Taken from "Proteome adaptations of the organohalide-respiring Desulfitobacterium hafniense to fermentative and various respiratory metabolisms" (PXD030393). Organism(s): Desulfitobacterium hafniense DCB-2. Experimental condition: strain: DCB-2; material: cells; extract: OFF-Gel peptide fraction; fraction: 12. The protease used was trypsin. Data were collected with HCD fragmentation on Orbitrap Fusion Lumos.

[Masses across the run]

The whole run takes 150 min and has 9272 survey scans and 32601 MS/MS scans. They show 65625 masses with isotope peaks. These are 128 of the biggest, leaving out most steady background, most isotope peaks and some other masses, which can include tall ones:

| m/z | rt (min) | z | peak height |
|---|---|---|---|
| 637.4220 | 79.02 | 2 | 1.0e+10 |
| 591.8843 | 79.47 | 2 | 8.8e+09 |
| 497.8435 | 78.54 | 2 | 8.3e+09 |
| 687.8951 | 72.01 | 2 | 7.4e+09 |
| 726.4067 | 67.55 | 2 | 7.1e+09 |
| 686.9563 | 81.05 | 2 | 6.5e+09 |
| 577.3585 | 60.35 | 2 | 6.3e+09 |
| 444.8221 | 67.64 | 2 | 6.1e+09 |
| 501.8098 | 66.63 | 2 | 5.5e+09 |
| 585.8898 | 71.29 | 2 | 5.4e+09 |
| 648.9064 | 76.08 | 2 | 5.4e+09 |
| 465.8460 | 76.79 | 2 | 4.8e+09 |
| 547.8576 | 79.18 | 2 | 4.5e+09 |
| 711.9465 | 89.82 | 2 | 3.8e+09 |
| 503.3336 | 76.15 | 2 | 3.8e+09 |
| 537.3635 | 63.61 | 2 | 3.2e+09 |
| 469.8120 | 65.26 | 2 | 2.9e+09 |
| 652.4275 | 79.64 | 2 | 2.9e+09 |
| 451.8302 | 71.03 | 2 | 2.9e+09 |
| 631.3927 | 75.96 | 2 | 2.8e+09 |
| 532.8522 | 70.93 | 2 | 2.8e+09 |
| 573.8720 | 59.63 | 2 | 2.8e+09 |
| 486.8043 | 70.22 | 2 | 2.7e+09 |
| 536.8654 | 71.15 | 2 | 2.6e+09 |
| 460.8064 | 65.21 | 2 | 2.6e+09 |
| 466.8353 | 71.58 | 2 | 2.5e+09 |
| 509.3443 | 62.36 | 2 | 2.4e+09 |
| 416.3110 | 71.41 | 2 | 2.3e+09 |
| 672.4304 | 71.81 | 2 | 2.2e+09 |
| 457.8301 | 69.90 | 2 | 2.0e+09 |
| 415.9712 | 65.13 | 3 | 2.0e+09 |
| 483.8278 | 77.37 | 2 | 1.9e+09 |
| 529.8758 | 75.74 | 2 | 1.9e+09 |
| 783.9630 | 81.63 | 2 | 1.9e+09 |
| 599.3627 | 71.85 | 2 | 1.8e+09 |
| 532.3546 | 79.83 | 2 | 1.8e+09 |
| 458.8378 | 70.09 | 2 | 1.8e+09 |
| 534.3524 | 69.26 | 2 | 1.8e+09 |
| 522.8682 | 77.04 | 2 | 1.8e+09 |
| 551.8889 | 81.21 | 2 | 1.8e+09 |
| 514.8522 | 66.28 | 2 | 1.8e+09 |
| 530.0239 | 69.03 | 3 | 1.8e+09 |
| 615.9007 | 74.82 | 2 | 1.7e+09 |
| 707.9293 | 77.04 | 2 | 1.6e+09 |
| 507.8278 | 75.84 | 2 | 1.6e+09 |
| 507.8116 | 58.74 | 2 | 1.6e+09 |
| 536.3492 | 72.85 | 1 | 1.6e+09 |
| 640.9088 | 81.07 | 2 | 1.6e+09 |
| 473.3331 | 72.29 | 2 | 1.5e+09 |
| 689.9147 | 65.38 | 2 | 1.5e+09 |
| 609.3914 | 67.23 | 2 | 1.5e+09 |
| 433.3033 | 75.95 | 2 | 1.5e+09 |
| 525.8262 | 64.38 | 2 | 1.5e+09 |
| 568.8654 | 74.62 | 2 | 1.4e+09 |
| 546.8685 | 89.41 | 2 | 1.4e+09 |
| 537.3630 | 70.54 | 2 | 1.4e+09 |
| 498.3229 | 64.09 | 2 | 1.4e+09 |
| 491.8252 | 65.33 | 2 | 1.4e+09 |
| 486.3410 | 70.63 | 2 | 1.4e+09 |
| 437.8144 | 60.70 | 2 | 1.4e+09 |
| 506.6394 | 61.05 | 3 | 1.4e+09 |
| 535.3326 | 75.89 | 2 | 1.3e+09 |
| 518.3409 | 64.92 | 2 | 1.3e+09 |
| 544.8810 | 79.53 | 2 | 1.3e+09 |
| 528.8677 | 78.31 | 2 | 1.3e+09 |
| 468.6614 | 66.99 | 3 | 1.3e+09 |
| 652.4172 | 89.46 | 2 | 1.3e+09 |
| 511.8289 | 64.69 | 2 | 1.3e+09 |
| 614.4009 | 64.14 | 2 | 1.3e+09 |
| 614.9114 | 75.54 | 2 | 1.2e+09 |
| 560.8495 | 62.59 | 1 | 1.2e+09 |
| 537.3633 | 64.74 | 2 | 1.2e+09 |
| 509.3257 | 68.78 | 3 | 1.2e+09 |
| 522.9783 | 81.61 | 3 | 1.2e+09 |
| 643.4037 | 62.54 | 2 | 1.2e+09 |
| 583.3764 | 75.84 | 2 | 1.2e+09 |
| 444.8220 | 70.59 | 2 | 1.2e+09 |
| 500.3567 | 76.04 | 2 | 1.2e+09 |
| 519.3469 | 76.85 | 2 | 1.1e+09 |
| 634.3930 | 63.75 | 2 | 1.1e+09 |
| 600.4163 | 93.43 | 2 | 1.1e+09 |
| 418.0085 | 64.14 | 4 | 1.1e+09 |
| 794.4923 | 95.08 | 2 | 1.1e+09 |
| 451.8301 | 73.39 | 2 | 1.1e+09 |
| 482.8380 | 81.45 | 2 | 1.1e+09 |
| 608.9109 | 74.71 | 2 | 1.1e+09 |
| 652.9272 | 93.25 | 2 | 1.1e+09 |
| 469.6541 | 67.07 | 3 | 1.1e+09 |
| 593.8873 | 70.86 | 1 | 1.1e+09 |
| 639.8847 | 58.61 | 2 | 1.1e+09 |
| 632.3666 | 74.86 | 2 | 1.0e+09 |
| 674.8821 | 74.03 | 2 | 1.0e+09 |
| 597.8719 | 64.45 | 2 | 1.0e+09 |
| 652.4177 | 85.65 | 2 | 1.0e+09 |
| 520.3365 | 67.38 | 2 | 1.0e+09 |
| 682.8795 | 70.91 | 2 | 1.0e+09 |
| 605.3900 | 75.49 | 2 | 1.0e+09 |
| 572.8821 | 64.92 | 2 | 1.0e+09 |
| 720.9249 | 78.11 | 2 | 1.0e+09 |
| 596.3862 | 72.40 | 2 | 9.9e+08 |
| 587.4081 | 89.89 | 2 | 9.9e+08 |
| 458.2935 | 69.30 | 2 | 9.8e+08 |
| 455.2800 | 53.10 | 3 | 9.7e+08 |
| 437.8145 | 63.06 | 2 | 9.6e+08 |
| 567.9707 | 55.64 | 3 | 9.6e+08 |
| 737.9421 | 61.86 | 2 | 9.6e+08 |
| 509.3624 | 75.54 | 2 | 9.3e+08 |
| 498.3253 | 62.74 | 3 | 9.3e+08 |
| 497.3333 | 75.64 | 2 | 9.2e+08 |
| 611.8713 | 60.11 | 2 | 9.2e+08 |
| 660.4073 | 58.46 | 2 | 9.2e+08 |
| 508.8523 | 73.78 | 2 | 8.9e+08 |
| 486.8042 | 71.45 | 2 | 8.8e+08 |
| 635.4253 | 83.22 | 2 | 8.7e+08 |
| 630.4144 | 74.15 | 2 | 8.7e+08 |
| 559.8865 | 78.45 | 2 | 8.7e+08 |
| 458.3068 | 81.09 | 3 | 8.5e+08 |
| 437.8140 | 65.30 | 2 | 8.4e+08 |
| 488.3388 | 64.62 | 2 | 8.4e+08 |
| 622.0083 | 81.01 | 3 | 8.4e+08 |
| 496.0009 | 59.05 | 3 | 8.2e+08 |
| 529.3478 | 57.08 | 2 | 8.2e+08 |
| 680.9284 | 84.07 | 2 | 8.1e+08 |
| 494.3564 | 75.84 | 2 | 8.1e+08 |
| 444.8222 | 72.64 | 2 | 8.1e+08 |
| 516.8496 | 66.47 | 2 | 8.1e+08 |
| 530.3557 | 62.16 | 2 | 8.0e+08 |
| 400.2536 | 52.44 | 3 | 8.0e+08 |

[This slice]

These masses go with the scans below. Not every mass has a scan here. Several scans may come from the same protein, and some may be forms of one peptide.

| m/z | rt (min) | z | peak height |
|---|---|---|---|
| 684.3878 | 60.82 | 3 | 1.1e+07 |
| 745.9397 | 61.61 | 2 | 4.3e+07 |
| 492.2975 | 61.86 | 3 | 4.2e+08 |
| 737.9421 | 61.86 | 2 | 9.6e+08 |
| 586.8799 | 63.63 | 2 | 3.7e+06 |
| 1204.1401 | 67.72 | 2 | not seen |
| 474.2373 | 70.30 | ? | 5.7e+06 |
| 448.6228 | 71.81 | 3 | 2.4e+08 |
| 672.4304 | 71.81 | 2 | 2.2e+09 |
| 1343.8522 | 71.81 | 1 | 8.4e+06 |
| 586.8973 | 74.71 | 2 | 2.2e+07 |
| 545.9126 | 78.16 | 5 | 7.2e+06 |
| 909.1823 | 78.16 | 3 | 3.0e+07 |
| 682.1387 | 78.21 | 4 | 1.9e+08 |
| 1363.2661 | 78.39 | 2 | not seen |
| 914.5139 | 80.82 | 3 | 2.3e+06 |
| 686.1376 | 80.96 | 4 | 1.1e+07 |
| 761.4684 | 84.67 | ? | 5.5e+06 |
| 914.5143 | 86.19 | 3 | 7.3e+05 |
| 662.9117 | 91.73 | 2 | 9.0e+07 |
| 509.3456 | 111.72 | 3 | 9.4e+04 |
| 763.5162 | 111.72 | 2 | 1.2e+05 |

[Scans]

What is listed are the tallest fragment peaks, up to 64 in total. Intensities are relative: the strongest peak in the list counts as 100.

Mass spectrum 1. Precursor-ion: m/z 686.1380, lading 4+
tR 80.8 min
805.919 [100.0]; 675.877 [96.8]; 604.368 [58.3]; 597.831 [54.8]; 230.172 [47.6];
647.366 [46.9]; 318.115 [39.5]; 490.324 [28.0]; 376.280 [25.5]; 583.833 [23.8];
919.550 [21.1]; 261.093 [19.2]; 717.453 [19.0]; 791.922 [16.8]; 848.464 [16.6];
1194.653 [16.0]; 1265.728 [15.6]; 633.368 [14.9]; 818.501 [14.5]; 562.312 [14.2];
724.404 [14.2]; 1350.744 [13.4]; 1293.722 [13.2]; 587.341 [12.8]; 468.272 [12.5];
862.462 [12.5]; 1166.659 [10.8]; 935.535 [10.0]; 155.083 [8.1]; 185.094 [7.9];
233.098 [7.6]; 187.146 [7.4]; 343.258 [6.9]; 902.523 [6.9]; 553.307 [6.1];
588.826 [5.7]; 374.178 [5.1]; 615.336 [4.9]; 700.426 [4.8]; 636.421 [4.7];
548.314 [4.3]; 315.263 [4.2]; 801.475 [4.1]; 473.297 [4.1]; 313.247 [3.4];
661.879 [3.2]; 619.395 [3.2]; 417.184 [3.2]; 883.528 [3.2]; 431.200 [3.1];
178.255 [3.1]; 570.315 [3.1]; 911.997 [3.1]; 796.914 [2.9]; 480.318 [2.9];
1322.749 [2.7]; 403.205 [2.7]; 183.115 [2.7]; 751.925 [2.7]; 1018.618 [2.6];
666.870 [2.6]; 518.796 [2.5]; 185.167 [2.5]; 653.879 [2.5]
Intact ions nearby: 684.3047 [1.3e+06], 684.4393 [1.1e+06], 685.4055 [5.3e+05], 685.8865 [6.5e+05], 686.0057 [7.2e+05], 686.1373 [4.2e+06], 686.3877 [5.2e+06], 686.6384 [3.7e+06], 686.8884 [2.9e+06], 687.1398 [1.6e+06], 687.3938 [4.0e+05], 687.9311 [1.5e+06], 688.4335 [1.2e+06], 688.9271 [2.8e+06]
Fragment ions: 376.28: y1, 490.32: y2, 604.37: y3, 717.45: y4, 818.50: y5, 919.55: y6, 1018.62: y7, 343.26: b1, 480.32: b2, 636.42: b3, 935.54: b6, 468.27: b6^2+, 518.80: b7^2+, 562.31: b8^2+, 1194.65: b9, 597.83: b9^2+, 1293.72: b10, 647.37: b10^2+, 1350.74: b11, 675.88: b11^2+, 724.40: b12^2+, 805.92: b13^2+, 862.46: b14^2+, 912.00: b15^2+, 473.30: y2-NH3, 587.34: y3-NH3, 700.43: y4-NH3, 801.48: y5-NH3, 902.52: y6-NH3, 619.40: b3-NH3, 553.31: b8-H2O^2+, 588.83: b9-H2O^2+, 666.87: b11-H2O^2+, 796.91: b13-H2O^2+, 315.26: a1, 1166.66: a9, 1265.73: a10, 1322.75: a11, 155.08: GP internal, 185.09: PS internal, 233.10: PM(diox)-CO internal, 261.09: PM(diox) internal, 318.12: GPM(diox) internal, 374.18: PM(diox)L internal, 417.18: VGPM(diox) internal, 431.20: GPM(diox)L internal, 230.17: intact tag
Candidate: (tmt)-IHRPSDTSAVGPM(diox)LVTTLNNK(tmt)
Confidence: probable, 90%

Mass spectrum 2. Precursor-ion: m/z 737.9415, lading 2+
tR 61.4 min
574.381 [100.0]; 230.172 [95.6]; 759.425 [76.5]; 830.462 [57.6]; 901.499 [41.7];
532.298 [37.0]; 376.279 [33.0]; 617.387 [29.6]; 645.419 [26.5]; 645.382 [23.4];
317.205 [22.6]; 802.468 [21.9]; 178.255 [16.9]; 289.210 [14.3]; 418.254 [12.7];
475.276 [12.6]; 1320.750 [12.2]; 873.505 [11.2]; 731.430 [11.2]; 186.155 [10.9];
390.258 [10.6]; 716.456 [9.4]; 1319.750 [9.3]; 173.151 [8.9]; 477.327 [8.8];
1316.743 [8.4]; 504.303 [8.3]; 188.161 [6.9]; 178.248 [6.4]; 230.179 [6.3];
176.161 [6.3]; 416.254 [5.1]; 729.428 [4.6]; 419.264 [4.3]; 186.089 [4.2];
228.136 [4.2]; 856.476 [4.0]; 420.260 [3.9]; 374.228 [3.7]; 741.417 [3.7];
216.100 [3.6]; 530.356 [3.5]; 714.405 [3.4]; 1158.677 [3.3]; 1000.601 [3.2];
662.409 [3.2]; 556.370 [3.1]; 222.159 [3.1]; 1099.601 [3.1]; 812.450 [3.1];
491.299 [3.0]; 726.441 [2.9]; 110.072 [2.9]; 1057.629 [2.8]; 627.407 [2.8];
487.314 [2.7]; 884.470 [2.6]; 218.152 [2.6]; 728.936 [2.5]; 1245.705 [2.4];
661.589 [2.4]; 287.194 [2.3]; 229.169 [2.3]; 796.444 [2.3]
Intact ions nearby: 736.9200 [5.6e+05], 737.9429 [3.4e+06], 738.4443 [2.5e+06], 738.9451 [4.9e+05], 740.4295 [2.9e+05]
Fragment ions: 376.28: y1, 477.33: y2, 574.38: y3, 645.42: y4, 716.46: y5, 1000.60: y8, 1057.63: y9, 1158.68: y10, 317.21: b1, 418.25: b2, 475.28: b3, 532.30: b4, 645.38: b5, 759.43: b6, 830.46: b7, 901.50: b8, 1099.60: b10, 556.37: y3-H2O, 627.41: y4-H2O, 741.42: b6-H2O, 812.45: b7-H2O, 884.47: b8-NH3, 289.21: a1, 390.26: a2, 504.30: a4, 617.39: a5, 731.43: a6, 802.47: a7, 873.51: a8, 728.94: prec-H2O^2+, 729.43: prec-NH3^2+, 186.09: NA internal, 216.10: TGG internal, 228.14: LN internal, 230.17: intact tag
Candidate: (tmt)-STGGLNAAPTK(tmt)
Confidence: secure, 99%

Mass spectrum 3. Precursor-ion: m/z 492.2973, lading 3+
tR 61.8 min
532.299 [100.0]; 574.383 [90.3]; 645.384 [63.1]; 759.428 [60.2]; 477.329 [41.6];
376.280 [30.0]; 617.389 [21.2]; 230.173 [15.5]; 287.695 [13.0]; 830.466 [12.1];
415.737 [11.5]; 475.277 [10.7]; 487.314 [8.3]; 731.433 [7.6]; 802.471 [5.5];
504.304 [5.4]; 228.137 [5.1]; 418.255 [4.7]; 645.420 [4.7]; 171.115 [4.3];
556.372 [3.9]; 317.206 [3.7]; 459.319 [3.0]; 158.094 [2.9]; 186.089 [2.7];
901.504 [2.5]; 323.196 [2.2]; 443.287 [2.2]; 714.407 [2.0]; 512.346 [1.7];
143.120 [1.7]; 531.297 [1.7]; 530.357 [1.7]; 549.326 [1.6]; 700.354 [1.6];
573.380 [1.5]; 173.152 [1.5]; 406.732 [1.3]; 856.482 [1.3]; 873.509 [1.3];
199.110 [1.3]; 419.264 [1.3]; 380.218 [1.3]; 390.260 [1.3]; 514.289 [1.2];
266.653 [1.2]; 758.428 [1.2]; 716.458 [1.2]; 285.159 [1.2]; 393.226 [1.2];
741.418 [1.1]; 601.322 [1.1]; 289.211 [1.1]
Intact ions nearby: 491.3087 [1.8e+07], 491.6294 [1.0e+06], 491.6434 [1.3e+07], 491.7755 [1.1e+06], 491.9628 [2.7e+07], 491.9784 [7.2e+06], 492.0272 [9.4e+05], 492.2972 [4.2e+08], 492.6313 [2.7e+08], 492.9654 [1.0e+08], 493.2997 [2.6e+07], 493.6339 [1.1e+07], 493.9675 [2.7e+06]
The same neutral mass as scan 2, in a different charge state and at about the same time. Shared peaks include that scan's b6, b7, b8, y1, y2, y3, y4 and y5.
Fragment ions: 376.28: y1, 477.33: y2, 574.38: y3, 287.70: y3^2+, 645.42: y4, 716.46: y5, 317.21: b1, 418.26: b2, 475.28: b3, 532.30: b4, 645.38: b5, 759.43: b6, 830.47: b7, 901.50: b8, 459.32: y2-H2O, 556.37: y3-H2O, 514.29: b4-H2O, 741.42: b6-H2O, 289.21: a1, 390.26: a2, 504.30: a4, 617.39: a5, 731.43: a6, 802.47: a7, 873.51: a8, 143.12: GL-CO internal, 158.09: NA-CO internal, 171.12: GL internal, 186.09: NA internal, 199.11: PT internal, 228.14: LN internal, 285.16: GLN internal, 230.17: intact tag
Candidate: (tmt)-STGGLNAAPTK(tmt)
Confidence: secure, 99%

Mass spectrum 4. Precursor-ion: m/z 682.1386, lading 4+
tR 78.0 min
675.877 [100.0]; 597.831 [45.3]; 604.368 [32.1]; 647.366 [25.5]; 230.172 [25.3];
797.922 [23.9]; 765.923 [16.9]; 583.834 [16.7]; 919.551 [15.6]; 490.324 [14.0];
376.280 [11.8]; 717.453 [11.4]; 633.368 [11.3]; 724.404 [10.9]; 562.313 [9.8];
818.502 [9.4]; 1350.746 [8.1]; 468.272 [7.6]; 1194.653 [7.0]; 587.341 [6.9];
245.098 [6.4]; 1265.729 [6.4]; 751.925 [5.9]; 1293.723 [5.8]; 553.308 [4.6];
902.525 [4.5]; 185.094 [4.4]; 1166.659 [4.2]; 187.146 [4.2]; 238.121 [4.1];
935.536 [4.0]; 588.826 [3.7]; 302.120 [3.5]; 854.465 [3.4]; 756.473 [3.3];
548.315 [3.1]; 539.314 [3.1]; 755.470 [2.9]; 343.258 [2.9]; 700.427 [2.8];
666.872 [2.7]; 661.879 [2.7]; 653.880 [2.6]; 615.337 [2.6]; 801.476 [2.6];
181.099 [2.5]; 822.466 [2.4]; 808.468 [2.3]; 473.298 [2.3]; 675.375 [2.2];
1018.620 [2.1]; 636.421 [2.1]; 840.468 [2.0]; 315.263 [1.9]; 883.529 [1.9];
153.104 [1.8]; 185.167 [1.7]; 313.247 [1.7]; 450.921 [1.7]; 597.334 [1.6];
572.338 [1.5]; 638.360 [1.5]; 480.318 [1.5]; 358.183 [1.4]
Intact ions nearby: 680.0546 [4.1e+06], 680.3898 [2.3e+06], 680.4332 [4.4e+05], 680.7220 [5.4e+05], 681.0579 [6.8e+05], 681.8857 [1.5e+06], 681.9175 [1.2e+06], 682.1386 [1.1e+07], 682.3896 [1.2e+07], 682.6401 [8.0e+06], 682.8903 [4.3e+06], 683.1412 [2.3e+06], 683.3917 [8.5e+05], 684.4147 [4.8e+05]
Compared with scan 1, the neutral mass is about 16.00 Da lighter. Shared peaks include that scan's b12^2+, y1, y2, y3, y4, y5, y6 and y7. Moved by the same mass, divided by the ion's charge: that scan's b13^2+ to 797.92, b14^2+ to 854.47.
Fragment ions: 376.28: y1, 490.32: y2, 604.37: y3, 717.45: y4, 818.50: y5, 919.55: y6, 1018.62: y7, 343.26: b1, 480.32: b2, 636.42: b3, 935.54: b6, 468.27: b6^2+, 562.31: b8^2+, 1194.65: b9, 597.83: b9^2+, 1293.72: b10, 647.37: b10^2+, 1350.75: b11, 675.88: b11^2+, 450.92: b11^3+, 724.40: b12^2+, 797.92: b13^2+, 854.47: b14^2+, 473.30: y2-NH3, 587.34: y3-NH3, 700.43: y4-NH3, 801.48: y5-NH3, 902.53: y6-NH3, 553.31: b8-H2O^2+, 588.83: b9-H2O^2+, 638.36: b10-H2O^2+, 666.87: b11-H2O^2+, 315.26: a1, 1166.66: a9, 1265.73: a10, 185.09: PS internal, 245.10: PM(ox) internal, 302.12: GPM(ox) internal, 358.18: PM(ox)L internal, 230.17: intact tag
Candidate: (tmt)-IHRPSDTSAVGPM(ox)LVTTLNNK(tmt)
Confidence: secure, 99%

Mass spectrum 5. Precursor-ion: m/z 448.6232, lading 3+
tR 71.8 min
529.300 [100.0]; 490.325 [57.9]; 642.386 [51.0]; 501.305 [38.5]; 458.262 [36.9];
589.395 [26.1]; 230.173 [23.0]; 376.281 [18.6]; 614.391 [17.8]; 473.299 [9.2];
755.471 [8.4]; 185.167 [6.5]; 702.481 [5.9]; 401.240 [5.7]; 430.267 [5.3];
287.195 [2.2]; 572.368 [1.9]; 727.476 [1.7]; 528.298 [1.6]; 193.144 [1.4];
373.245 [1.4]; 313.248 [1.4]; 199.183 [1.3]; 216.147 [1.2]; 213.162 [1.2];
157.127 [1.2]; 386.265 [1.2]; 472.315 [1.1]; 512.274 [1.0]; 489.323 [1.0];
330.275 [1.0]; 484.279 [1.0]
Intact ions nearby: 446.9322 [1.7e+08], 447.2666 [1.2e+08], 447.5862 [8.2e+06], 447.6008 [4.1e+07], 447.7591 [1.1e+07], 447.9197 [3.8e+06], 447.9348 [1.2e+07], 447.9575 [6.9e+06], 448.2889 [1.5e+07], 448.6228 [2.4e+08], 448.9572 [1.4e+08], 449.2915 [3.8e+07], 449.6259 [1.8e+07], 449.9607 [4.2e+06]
Fragment ions: 376.28: y1, 490.33: y2, 589.40: y3, 702.48: y4, 472.32: y7^2+, 287.20: b1, 401.24: b2, 458.26: b3, 529.30: b4, 642.39: b5, 755.47: b6, 473.30: y2-NH3, 572.37: y3-NH3, 512.27: b4-NH3, 373.25: a2, 430.27: a3, 501.31: a4, 614.39: a5, 727.48: a6, 185.17: LV-CO internal, 213.16: LV internal, 230.17: intact tag
Candidate: (tmt)-GNGAILVNK(tmt)
Confidence: secure, 99%

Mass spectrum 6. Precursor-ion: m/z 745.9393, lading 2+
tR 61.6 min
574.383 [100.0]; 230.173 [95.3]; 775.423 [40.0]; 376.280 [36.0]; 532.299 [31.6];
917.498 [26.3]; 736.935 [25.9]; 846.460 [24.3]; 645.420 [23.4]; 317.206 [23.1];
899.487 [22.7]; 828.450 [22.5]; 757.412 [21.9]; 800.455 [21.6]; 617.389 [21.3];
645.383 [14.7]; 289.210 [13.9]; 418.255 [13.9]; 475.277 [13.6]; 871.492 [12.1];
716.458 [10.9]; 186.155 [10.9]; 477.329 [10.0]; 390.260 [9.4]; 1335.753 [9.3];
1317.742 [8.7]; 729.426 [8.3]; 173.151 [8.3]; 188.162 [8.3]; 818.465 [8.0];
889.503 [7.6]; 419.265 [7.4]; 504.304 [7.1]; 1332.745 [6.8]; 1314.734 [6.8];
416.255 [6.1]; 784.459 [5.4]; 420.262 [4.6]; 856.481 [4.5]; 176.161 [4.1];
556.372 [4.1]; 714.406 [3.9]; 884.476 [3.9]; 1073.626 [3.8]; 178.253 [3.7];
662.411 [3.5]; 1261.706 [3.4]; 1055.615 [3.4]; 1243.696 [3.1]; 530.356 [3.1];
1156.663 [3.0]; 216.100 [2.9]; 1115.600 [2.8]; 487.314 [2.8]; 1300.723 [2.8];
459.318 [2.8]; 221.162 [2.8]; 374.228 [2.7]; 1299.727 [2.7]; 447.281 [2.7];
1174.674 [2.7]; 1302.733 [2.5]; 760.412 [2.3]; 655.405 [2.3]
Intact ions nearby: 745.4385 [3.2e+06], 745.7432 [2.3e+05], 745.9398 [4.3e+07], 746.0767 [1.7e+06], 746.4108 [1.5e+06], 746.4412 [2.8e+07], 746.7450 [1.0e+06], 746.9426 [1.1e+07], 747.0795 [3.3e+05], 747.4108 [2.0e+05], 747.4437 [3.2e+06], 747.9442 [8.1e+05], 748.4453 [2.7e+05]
Fragment ions: none made
Candidate: unidentified

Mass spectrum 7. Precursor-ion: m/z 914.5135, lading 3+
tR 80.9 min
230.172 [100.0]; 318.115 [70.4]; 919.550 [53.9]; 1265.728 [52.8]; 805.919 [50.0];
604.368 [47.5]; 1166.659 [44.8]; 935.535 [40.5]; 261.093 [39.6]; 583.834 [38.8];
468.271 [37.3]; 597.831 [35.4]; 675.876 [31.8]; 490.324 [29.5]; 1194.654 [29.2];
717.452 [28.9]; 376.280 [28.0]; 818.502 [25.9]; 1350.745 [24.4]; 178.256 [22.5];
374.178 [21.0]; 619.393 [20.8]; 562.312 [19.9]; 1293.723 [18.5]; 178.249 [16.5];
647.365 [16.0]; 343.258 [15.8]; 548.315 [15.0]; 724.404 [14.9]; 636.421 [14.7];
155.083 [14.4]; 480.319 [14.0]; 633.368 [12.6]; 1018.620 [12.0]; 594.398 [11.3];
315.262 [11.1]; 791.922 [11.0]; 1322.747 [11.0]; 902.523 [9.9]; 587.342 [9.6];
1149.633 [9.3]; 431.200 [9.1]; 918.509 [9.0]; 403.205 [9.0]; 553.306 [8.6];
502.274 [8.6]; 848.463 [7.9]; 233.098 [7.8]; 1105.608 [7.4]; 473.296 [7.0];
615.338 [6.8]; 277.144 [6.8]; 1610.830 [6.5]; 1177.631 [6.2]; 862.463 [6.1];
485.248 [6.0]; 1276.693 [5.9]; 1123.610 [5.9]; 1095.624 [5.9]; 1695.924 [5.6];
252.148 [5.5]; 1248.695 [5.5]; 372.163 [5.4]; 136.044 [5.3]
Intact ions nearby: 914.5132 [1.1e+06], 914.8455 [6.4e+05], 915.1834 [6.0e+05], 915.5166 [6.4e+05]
Compared with scan 4, the neutral mass is about 15.99 Da heavier. Recurring here: that scan's b11^2+, y1, y2, y3, y4, y5, y6 and y7. Moved by the same mass, divided by the ion's charge: scan 4's b13^2+ to 805.92, b14^2+ to 862.46.
Fragment ions: 376.28: y1, 490.32: y2, 604.37: y3, 717.45: y4, 818.50: y5, 919.55: y6, 1018.62: y7, 343.26: b1, 480.32: b2, 636.42: b3, 935.54: b6, 468.27: b6^2+, 1123.61: b8, 562.31: b8^2+, 1194.65: b9, 597.83: b9^2+, 1293.72: b10, 647.37: b10^2+, 1350.75: b11, 675.88: b11^2+, 1610.83: b13, 805.92: b13^2+, 862.46: b14^2+, 473.30: y2-NH3, 587.34: y3-NH3, 902.52: y6-NH3, 619.39: b3-NH3, 918.51: b6-NH3, 1105.61: b8-H2O, 553.31: b8-H2O^2+, 1177.63: b9-NH3, 1276.69: b10-NH3, 315.26: a1, 1095.62: a8, 1166.66: a9, 1265.73: a10, 1322.75: a11, 233.10: P(ox)M(ox)-CO internal, 261.09: P(ox)M(ox) internal, 318.12: GP(ox)M(ox) internal, 374.18: P(ox)M(ox)L internal, 431.20: GP(ox)M(ox)L internal, 230.17: intact tag
Candidate: (tmt)-IHRPSDTSAVGP(ox)M(ox)LVTTLNNK(tmt)
Confidence: probable, 90%

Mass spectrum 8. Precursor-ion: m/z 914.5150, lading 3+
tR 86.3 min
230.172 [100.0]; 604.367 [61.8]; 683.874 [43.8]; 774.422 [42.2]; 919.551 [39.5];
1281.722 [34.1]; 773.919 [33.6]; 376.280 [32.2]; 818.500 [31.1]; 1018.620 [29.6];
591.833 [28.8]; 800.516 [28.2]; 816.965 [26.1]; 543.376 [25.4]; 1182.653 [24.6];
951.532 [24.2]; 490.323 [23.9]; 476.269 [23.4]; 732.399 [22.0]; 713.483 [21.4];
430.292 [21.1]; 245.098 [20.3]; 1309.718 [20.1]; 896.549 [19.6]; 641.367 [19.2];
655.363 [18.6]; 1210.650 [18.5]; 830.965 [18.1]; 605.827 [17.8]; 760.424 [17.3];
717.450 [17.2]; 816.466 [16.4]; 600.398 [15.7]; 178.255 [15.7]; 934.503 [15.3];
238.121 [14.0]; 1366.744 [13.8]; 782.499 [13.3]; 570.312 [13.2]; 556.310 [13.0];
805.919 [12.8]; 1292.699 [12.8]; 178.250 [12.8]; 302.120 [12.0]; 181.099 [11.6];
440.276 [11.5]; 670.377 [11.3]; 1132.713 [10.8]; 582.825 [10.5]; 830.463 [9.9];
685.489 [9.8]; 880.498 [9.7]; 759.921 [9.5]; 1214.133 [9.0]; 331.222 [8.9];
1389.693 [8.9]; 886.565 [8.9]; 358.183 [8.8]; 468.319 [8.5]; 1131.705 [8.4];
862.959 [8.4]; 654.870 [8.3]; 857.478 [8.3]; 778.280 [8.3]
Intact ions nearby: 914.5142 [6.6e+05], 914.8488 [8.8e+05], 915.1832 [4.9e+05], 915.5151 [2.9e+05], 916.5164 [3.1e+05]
Fragment ions: 376.28: y1, 490.32: y2, 604.37: y3, 717.45: y4, 818.50: y5, 919.55: y6, 1018.62: y7, 1131.71: y8, 951.53: b6, 476.27: b6^2+, 570.31: b8^2+, 1210.65: b9, 605.83: b9^2+, 1309.72: b10, 655.36: b10^2+, 1366.74: b11, 683.87: b11^2+, 732.40: b12^2+, 805.92: b13^2+, 934.50: b6-NH3, 1292.70: b10-NH3, 1182.65: a9, 1281.72: a10, 302.12: GPM(ox) internal, 358.18: PM(ox)L internal, 230.17: intact tag, 1132.71: y8 isotope
Candidate: (tmt)-IHRP(ox)SDTSAVGPM(ox)LVTTLNNK(tmt)
Confidence: outside chance, 35%
Lower-ranked matches: (tmt)-IH(ox)RPSDTSAVGPM(ox)LVTTLNNK(tmt), outside chance, 35%

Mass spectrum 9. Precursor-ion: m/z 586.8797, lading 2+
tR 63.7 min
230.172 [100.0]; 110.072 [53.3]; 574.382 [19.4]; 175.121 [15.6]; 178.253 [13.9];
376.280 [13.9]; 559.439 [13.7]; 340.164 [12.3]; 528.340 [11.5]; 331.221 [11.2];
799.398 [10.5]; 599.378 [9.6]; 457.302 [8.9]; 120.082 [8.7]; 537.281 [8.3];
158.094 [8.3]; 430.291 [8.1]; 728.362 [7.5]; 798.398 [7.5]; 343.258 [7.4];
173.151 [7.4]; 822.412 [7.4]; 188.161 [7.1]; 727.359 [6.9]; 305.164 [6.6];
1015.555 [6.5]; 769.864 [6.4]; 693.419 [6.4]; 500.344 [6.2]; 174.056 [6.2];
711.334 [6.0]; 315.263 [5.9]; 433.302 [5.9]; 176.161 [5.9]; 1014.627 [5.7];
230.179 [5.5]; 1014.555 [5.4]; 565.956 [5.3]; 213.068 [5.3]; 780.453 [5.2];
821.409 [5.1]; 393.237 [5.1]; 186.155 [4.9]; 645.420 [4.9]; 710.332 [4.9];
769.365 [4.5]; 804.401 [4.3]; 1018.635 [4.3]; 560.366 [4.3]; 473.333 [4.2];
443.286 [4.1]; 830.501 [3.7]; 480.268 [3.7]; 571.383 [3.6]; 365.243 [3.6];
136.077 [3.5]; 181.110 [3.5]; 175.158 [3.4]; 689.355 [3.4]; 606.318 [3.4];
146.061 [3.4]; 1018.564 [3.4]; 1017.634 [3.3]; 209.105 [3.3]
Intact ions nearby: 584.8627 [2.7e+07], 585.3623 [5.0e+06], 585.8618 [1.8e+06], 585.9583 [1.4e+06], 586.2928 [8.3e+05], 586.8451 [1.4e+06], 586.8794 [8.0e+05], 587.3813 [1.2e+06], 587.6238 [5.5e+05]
Relative to scan 2, this peptide measures about 302.12 Da lighter. Recurring here: that scan's y1, y3 and y4. Moved by the same mass: that scan's b5 to 343.26 (b1 here), b6 to 457.30 (b2 here), b7 to 528.34 (b3 here), b8 to 599.38 (b4 here).
Fragment ions: 376.28: y1, 574.38: y3, 645.42: y4, 830.50: y6, 343.26: b1, 457.30: b2, 528.34: b3, 599.38: b4, 780.45: b6-NH3, 315.26: a1, 500.34: a3, 571.38: a4, 230.17: intact tag
Candidate: (tmt)-LNAAPTK(tmt)
Confidence: probable, 95%

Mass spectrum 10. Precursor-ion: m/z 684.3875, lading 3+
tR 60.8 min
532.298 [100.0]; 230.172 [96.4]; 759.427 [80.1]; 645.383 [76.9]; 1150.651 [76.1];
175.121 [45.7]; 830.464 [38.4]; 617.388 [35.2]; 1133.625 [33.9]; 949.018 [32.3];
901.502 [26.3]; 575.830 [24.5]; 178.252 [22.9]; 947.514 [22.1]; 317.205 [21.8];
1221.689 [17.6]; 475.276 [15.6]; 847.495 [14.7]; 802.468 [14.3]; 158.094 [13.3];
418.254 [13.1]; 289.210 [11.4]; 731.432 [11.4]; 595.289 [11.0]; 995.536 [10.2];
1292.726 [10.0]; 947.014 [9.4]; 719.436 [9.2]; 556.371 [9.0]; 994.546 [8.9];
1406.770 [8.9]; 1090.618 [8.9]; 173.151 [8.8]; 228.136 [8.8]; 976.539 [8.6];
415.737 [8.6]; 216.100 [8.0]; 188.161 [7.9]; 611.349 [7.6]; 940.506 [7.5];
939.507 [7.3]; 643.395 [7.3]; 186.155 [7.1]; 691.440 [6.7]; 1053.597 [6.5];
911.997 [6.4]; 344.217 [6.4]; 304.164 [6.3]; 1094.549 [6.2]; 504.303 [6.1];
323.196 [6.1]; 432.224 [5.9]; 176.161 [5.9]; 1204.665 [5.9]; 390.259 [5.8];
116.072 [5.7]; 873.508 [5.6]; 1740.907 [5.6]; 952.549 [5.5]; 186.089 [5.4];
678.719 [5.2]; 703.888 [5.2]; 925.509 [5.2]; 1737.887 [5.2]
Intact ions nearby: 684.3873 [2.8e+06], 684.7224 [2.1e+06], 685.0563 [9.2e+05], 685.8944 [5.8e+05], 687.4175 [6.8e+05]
Compared with scan 3, this peptide measures about 576.27 Da heavier. Shared peaks include scan 3's b1, b2, b3, b4, b5, b6, b7 and b8. Moved by the same mass, divided by the ion's charge: scan 3's y1 to 952.55 (y5 here), y2 to 1053.60 (y6 here), y3 to 1150.65 (y7 here), y3^2+ to 575.83 (y7^2+ here), y4 to 1221.69 (y8 here).
Fragment ions: 175.12: y1, 304.16: y2, 432.22: y3, 595.29: y4, 952.55: y5, 1053.60: y6, 1150.65: y7, 575.83: y7^2+, 1221.69: y8, 611.35: y8^2+, 1292.73: y9, 1406.77: y10, 703.89: y10^2+, 317.21: b1, 418.25: b2, 475.28: b3, 532.30: b4, 645.38: b5, 759.43: b6, 830.46: b7, 901.50: b8, 158.09: y1-NH3, 1133.63: y7-NH3, 1204.67: y8-NH3, 289.21: a1, 390.26: a2, 504.30: a4, 617.39: a5, 731.43: a6, 802.47: a7, 873.51: a8, 186.09: NA internal, 216.10: TGG internal, 228.14: LN internal, 556.37: PTK(tmt) internal, 719.44: PTK(tmt)Y internal, 847.50: PTK(tmt)YQ internal, 976.54: PTK(tmt)YQE internal, 230.17: intact tag
Candidate: (tmt)-STGGLNAAPTK(tmt)YQER
Confidence: secure, 99%

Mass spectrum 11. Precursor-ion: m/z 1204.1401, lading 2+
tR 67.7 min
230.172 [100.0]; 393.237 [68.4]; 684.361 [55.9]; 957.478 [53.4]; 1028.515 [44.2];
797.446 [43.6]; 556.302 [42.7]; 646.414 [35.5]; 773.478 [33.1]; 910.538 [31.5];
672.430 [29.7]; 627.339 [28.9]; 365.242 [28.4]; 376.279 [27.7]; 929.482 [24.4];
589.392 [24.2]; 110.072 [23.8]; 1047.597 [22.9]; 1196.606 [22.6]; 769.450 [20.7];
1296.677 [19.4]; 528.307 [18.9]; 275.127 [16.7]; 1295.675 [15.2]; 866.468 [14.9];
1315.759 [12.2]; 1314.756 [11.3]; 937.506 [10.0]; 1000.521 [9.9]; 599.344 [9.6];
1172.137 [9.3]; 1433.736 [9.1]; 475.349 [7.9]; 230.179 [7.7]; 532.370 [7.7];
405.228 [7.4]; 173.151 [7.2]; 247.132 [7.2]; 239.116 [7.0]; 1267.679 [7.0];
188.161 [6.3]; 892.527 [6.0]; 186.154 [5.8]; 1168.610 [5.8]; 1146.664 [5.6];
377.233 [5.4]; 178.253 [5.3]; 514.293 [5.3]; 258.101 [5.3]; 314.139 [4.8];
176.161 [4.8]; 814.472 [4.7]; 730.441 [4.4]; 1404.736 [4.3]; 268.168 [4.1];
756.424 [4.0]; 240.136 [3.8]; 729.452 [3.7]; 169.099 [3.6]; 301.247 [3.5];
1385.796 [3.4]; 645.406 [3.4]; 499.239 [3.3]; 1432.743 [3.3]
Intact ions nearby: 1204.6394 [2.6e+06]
Fragment ions: 376.28: y1, 475.35: y2, 532.37: y3, 589.39: y4, 393.24: b1, 556.30: b2, 627.34: b3, 684.36: b4, 797.45: b5, 957.48: b6, 1028.52: b7, 1196.61: b9, 1295.68: b10, 1432.74: b11, 672.43: y5-CH4SO, 773.48: y6-CH4SO, 910.54: y7-CH4SO, 1047.60: y8-CH4SO, 1146.66: y9-CH4SO, 1314.76: y11-CH4SO, 1385.80: y12-CH4SO, 365.24: a1, 528.31: a2, 599.34: a3, 769.45: a5, 929.48: a6, 1000.52: a7, 1168.61: a9, 1267.68: a10, 1404.74: a11, 169.10: AP internal, 239.12: HT internal, 240.14: APA internal, 247.13: HH-CO internal, 268.17: PAV internal, 275.13: HH internal, 405.23: PAVH internal, 110.07: immonium H, 230.17: intact tag, 1296.68: b10 isotope, 1315.76: y11-CH4SO isotope, 1433.74: b11 isotope
Candidate: (tmt)-YYAGLC(cam)APAVHHTM(ox)GGVK(tmt) selected as M+1
Confidence: probable, 90%
Lower-ranked matches: (tmt)-YYAGLC(cam)APAVHH(ox)TMGGVK(tmt) selected as M+1, outside chance, 5%

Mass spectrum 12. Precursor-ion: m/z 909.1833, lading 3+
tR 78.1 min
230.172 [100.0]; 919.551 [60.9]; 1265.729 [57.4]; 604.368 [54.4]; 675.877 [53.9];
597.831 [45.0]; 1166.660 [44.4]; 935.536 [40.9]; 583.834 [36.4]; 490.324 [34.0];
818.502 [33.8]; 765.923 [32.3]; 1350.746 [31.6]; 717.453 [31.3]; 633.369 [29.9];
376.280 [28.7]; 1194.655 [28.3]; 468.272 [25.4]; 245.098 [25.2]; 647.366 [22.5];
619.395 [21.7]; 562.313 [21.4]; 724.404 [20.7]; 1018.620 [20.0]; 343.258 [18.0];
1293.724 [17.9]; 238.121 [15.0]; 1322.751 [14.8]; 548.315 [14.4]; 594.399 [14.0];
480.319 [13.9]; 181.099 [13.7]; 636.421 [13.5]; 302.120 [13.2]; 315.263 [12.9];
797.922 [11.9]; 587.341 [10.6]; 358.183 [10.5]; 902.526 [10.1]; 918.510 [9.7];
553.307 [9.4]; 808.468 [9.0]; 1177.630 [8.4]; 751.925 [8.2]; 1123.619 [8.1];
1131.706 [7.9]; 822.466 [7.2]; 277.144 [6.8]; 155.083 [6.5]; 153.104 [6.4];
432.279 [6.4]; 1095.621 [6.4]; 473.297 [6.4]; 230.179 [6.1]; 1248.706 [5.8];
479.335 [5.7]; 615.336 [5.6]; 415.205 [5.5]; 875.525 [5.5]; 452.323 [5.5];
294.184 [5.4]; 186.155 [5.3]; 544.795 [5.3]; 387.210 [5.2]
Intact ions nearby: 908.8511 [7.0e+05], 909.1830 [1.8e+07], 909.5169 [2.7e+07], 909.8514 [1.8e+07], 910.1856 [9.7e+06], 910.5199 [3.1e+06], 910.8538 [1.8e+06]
Same neutral mass as scan 4, in a different charge state and at about the same time. The peaks in common include scan 4's b13^2+, y1, y2, y3, y4, y5, y6 and y7.
Fragment ions: 376.28: y1, 490.32: y2, 604.37: y3, 717.45: y4, 818.50: y5, 919.55: y6, 1018.62: y7, 1131.71: y8, 343.26: b1, 480.32: b2, 636.42: b3, 935.54: b6, 468.27: b6^2+, 1123.62: b8, 562.31: b8^2+, 1194.66: b9, 597.83: b9^2+, 1293.72: b10, 647.37: b10^2+, 1350.75: b11, 675.88: b11^2+, 724.40: b12^2+, 797.92: b13^2+, 473.30: y2-NH3, 587.34: y3-NH3, 902.53: y6-NH3, 619.40: b3-NH3, 918.51: b6-NH3, 553.31: b8-H2O^2+, 1177.63: b9-NH3, 315.26: a1, 452.32: a2, 1095.62: a8, 1166.66: a9, 1265.73: a10, 1322.75: a11, 155.08: GP internal, 245.10: PM(ox) internal, 302.12: GPM(ox) internal, 358.18: PM(ox)L internal, 415.21: GPM(ox)L internal, 230.17: intact tag
Candidate: (tmt)-IHRPSDTSAVGPM(ox)LVTTLNNK(tmt)
Confidence: secure, 99%

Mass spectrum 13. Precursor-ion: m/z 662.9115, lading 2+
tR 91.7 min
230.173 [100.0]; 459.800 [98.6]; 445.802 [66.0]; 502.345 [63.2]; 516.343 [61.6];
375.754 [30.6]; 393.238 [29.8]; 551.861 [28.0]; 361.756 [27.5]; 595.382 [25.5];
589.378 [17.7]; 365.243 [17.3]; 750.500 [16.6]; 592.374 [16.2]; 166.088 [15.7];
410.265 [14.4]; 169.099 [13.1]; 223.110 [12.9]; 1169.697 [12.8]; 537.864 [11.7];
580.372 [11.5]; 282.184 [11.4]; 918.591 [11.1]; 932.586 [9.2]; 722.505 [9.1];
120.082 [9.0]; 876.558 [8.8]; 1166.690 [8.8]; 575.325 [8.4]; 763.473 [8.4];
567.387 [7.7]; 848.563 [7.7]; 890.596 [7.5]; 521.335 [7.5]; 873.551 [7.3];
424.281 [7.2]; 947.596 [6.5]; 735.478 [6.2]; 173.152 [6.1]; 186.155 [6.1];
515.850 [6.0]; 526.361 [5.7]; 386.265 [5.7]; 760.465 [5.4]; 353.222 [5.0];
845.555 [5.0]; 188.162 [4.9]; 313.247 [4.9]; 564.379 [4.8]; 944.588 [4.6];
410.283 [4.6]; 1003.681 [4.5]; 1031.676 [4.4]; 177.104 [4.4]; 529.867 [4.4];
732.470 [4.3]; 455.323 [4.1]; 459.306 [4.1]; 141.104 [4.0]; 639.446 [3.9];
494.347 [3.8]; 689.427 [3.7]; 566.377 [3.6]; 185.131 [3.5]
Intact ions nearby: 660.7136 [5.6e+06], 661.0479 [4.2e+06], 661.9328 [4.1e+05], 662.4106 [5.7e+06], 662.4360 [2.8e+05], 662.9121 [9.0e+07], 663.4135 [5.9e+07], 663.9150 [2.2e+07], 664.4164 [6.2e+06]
Fragment ions: 166.09: y1, 223.11: y2, 575.33: y6, 932.59: y7, 393.24: b1, 750.50: b2, 918.59: b4, 459.80: b4^2+, 1031.68: b5, 516.34: b5^2+, 551.86: b6^2+, 580.37: b7^2+, 365.24: a1, 722.51: a2, 890.60: a4, 1003.68: a5, 282.18: PAL internal, 353.22: PALA internal, 526.36: K(tmt)PA internal, 639.45: K(tmt)PAL internal, 120.08: immonium F, 230.17: intact tag
Candidate: (tmt)-YK(tmt)PALAGF
Confidence: secure, 98%

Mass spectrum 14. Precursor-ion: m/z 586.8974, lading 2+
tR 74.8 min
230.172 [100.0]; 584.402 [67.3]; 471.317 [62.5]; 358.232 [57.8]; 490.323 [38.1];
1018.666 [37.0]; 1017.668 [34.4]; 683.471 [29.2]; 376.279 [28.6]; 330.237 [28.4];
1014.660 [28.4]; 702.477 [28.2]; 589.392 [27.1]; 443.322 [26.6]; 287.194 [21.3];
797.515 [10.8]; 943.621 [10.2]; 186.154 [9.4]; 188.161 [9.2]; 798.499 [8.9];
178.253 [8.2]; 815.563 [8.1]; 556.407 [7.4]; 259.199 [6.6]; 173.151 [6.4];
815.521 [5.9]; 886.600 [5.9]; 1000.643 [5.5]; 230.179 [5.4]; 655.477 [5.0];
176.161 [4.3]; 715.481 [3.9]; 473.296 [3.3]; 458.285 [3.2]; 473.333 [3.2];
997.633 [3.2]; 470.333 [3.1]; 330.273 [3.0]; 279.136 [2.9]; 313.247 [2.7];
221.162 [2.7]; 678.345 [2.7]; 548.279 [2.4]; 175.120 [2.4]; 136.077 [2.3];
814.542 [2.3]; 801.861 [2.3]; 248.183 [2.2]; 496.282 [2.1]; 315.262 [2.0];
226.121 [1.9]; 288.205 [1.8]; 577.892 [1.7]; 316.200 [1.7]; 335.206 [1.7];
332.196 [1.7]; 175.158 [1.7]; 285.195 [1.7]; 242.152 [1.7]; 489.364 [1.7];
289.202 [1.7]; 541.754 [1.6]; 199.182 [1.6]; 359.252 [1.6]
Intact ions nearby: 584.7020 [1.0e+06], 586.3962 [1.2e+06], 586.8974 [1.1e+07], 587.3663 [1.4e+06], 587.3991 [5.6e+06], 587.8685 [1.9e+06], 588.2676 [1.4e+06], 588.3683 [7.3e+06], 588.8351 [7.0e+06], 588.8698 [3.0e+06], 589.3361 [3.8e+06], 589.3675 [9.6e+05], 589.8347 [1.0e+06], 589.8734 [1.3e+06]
Relative to scan 5, this peptide measures about 171.07 Da lighter. Shared peaks include scan 5's b1, y1, y2, y3 and y4. Shifted by that mass: that scan's b4 to 358.23 (b2 here), b5 to 471.32 (b3 here), b6 to 584.40 (b4 here).
Fragment ions: 376.28: y1, 490.32: y2, 589.39: y3, 702.48: y4, 815.56: y5, 886.60: y6, 287.19: b1, 358.23: b2, 471.32: b3, 584.40: b4, 683.47: b5, 797.52: b6, 359.25: y1-NH3, 473.30: y2-NH3, 259.20: a1, 330.24: a2, 443.32: a3, 556.41: a4, 655.48: a5, 577.89: prec-H2O^2+, 230.17: intact tag
Candidate: (tmt)-GAILVNK(tmt)
Confidence: secure, 99%

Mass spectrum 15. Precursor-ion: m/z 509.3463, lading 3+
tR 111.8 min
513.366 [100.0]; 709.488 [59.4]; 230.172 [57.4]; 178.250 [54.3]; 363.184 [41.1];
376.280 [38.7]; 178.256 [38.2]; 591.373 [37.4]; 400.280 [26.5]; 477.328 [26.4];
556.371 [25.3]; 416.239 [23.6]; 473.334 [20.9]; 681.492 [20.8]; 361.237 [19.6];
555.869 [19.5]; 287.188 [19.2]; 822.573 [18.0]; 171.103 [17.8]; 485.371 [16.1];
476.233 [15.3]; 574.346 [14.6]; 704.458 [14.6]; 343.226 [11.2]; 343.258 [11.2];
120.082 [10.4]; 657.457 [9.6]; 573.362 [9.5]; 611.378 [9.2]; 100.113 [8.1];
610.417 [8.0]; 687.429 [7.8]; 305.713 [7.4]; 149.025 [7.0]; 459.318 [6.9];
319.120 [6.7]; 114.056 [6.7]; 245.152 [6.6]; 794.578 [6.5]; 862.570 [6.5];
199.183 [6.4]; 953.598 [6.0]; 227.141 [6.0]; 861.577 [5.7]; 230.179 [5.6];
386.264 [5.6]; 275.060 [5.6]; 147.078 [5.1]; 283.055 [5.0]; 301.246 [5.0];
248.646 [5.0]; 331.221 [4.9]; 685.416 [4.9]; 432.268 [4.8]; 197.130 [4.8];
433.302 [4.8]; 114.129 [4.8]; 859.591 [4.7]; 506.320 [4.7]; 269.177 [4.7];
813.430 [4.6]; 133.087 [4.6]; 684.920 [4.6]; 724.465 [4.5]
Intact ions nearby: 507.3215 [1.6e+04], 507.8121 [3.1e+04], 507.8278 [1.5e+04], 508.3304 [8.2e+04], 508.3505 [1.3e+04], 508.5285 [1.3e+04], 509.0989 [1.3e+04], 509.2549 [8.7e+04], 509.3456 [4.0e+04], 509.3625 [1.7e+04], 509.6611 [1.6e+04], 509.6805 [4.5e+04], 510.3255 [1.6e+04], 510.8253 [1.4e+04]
Fragment ions: 376.28: y1, 477.33: y2, 591.37: y3, 704.46: y4, 343.26: b1, 400.28: b2, 513.37: b3, 610.42: b4, 709.49: b5, 822.57: b6, 459.32: y2-H2O, 573.36: y3-H2O, 574.35: y3-NH3, 287.19: y3-H2O^2+, 687.43: y4-NH3, 485.37: a3, 681.49: a5, 794.58: a6, 197.13: PV internal, 230.17: intact tag
Candidate: (tmt)-LGIPVLLNTK(tmt)
Confidence: secure, 99%

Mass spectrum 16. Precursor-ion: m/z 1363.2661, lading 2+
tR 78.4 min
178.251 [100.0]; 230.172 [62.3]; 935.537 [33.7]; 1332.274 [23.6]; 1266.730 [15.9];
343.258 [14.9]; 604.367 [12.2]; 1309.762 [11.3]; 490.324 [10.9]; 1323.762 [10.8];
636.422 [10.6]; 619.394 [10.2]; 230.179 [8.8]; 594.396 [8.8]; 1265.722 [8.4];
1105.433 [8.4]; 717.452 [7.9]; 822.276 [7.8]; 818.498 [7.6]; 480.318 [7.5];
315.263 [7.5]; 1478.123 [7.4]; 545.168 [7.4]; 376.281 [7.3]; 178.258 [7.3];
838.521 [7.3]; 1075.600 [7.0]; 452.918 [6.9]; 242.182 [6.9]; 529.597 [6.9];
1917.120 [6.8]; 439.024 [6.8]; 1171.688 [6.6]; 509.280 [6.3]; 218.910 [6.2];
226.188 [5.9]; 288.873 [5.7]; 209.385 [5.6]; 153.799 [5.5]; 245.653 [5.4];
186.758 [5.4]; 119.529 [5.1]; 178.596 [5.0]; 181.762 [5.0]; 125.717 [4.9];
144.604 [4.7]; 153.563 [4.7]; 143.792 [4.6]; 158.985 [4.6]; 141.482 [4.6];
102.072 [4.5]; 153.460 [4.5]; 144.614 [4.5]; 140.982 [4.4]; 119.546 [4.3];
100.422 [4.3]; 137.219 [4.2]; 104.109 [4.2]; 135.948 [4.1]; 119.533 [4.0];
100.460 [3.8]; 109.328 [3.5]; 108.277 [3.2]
Same neutral mass as scan 4, in a different charge state and at about the same time. Shared peaks include that scan's b2, b3, b6, y1, y2, y3, y4 and y5.
Fragment ions: 376.28: y1, 490.32: y2, 604.37: y3, 717.45: y4, 818.50: y5, 343.26: b1, 480.32: b2, 636.42: b3, 935.54: b6, 619.39: b3-NH3, 315.26: a1, 230.17: intact tag
Candidate: (tmt)-IHRPSDTSAVGPM(ox)LVTTLNNK(tmt)
Confidence: probable, 90%

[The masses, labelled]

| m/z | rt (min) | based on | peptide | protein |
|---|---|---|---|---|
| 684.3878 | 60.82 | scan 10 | (tmt)-STGGLNAAPTK(tmt)YQER | Urocanate reductase (B8FUP4) |
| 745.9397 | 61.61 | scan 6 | no label | - |
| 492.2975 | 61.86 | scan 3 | (tmt)-STGGLNAAPTK(tmt) | Urocanate reductase (B8FUP4) |
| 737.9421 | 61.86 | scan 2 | (tmt)-STGGLNAAPTK(tmt) | Urocanate reductase (B8FUP4) |
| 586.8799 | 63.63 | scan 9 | (tmt)-LNAAPTK(tmt) | Urocanate reductase (B8FUP4) |
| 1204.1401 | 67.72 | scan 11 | (tmt)-YYAGLC(cam)APAVHHTM(ox)GGVK(tmt) selected as M+1 (site uncertain) | Urocanate reductase (B8FUP4) |
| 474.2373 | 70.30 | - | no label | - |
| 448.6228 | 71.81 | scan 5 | (tmt)-GNGAILVNK(tmt) | Urocanate reductase (B8FUP4) |
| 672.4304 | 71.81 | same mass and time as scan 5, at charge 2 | (tmt)-GNGAILVNK(tmt) | Urocanate reductase (B8FUP4) |
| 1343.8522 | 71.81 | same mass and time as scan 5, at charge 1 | (tmt)-GNGAILVNK(tmt) | Urocanate reductase (B8FUP4) |
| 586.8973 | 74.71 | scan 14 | (tmt)-GAILVNK(tmt) | Urocanate reductase (B8FUP4) |
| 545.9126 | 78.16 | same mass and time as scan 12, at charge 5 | (tmt)-IHRPSDTSAVGPM(ox)LVTTLNNK(tmt) | Urocanate reductase (B8FUP4) |
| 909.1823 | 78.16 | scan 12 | (tmt)-IHRPSDTSAVGPM(ox)LVTTLNNK(tmt) | Urocanate reductase (B8FUP4) |
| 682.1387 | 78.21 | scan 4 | (tmt)-IHRPSDTSAVGPM(ox)LVTTLNNK(tmt) | Urocanate reductase (B8FUP4) |
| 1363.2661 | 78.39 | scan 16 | (tmt)-IHRPSDTSAVGPM(ox)LVTTLNNK(tmt) | Urocanate reductase (B8FUP4) |
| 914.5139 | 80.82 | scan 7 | (tmt)-IHRPSDTSAVGP(ox)M(ox)LVTTLNNK(tmt) | Urocanate reductase (B8FUP4) |
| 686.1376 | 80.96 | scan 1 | (tmt)-IHRPSDTSAVGPM(diox)LVTTLNNK(tmt) | Urocanate reductase (B8FUP4) |
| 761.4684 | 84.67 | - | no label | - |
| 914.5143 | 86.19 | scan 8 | (tmt)-IHRP(ox)SDTSAVGPM(ox)LVTTLNNK(tmt) (only a guess) | Urocanate reductase (B8FUP4), if the peptide is right |
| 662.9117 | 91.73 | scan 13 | (tmt)-YK(tmt)PALAGF | Urocanate reductase (B8FUP4) |
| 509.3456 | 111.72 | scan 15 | (tmt)-LGIPVLLNTK(tmt) | Urocanate reductase (B8FUP4) |
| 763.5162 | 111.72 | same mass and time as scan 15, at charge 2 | (tmt)-LGIPVLLNTK(tmt) | Urocanate reductase (B8FUP4) |

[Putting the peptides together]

- Scans 1, 2, 3, 4, 5, 7, 9, 10, 11, 12, 13, 14, 15 and 16: 9 peptides of Urocanate reductase (Dhaf_4309, B8FUP4). These scans cover residues 85-99, 161-181, 185-194, 242-249, 298-306 and 410-427 of its 598 residues. Scan 8 may belong here too.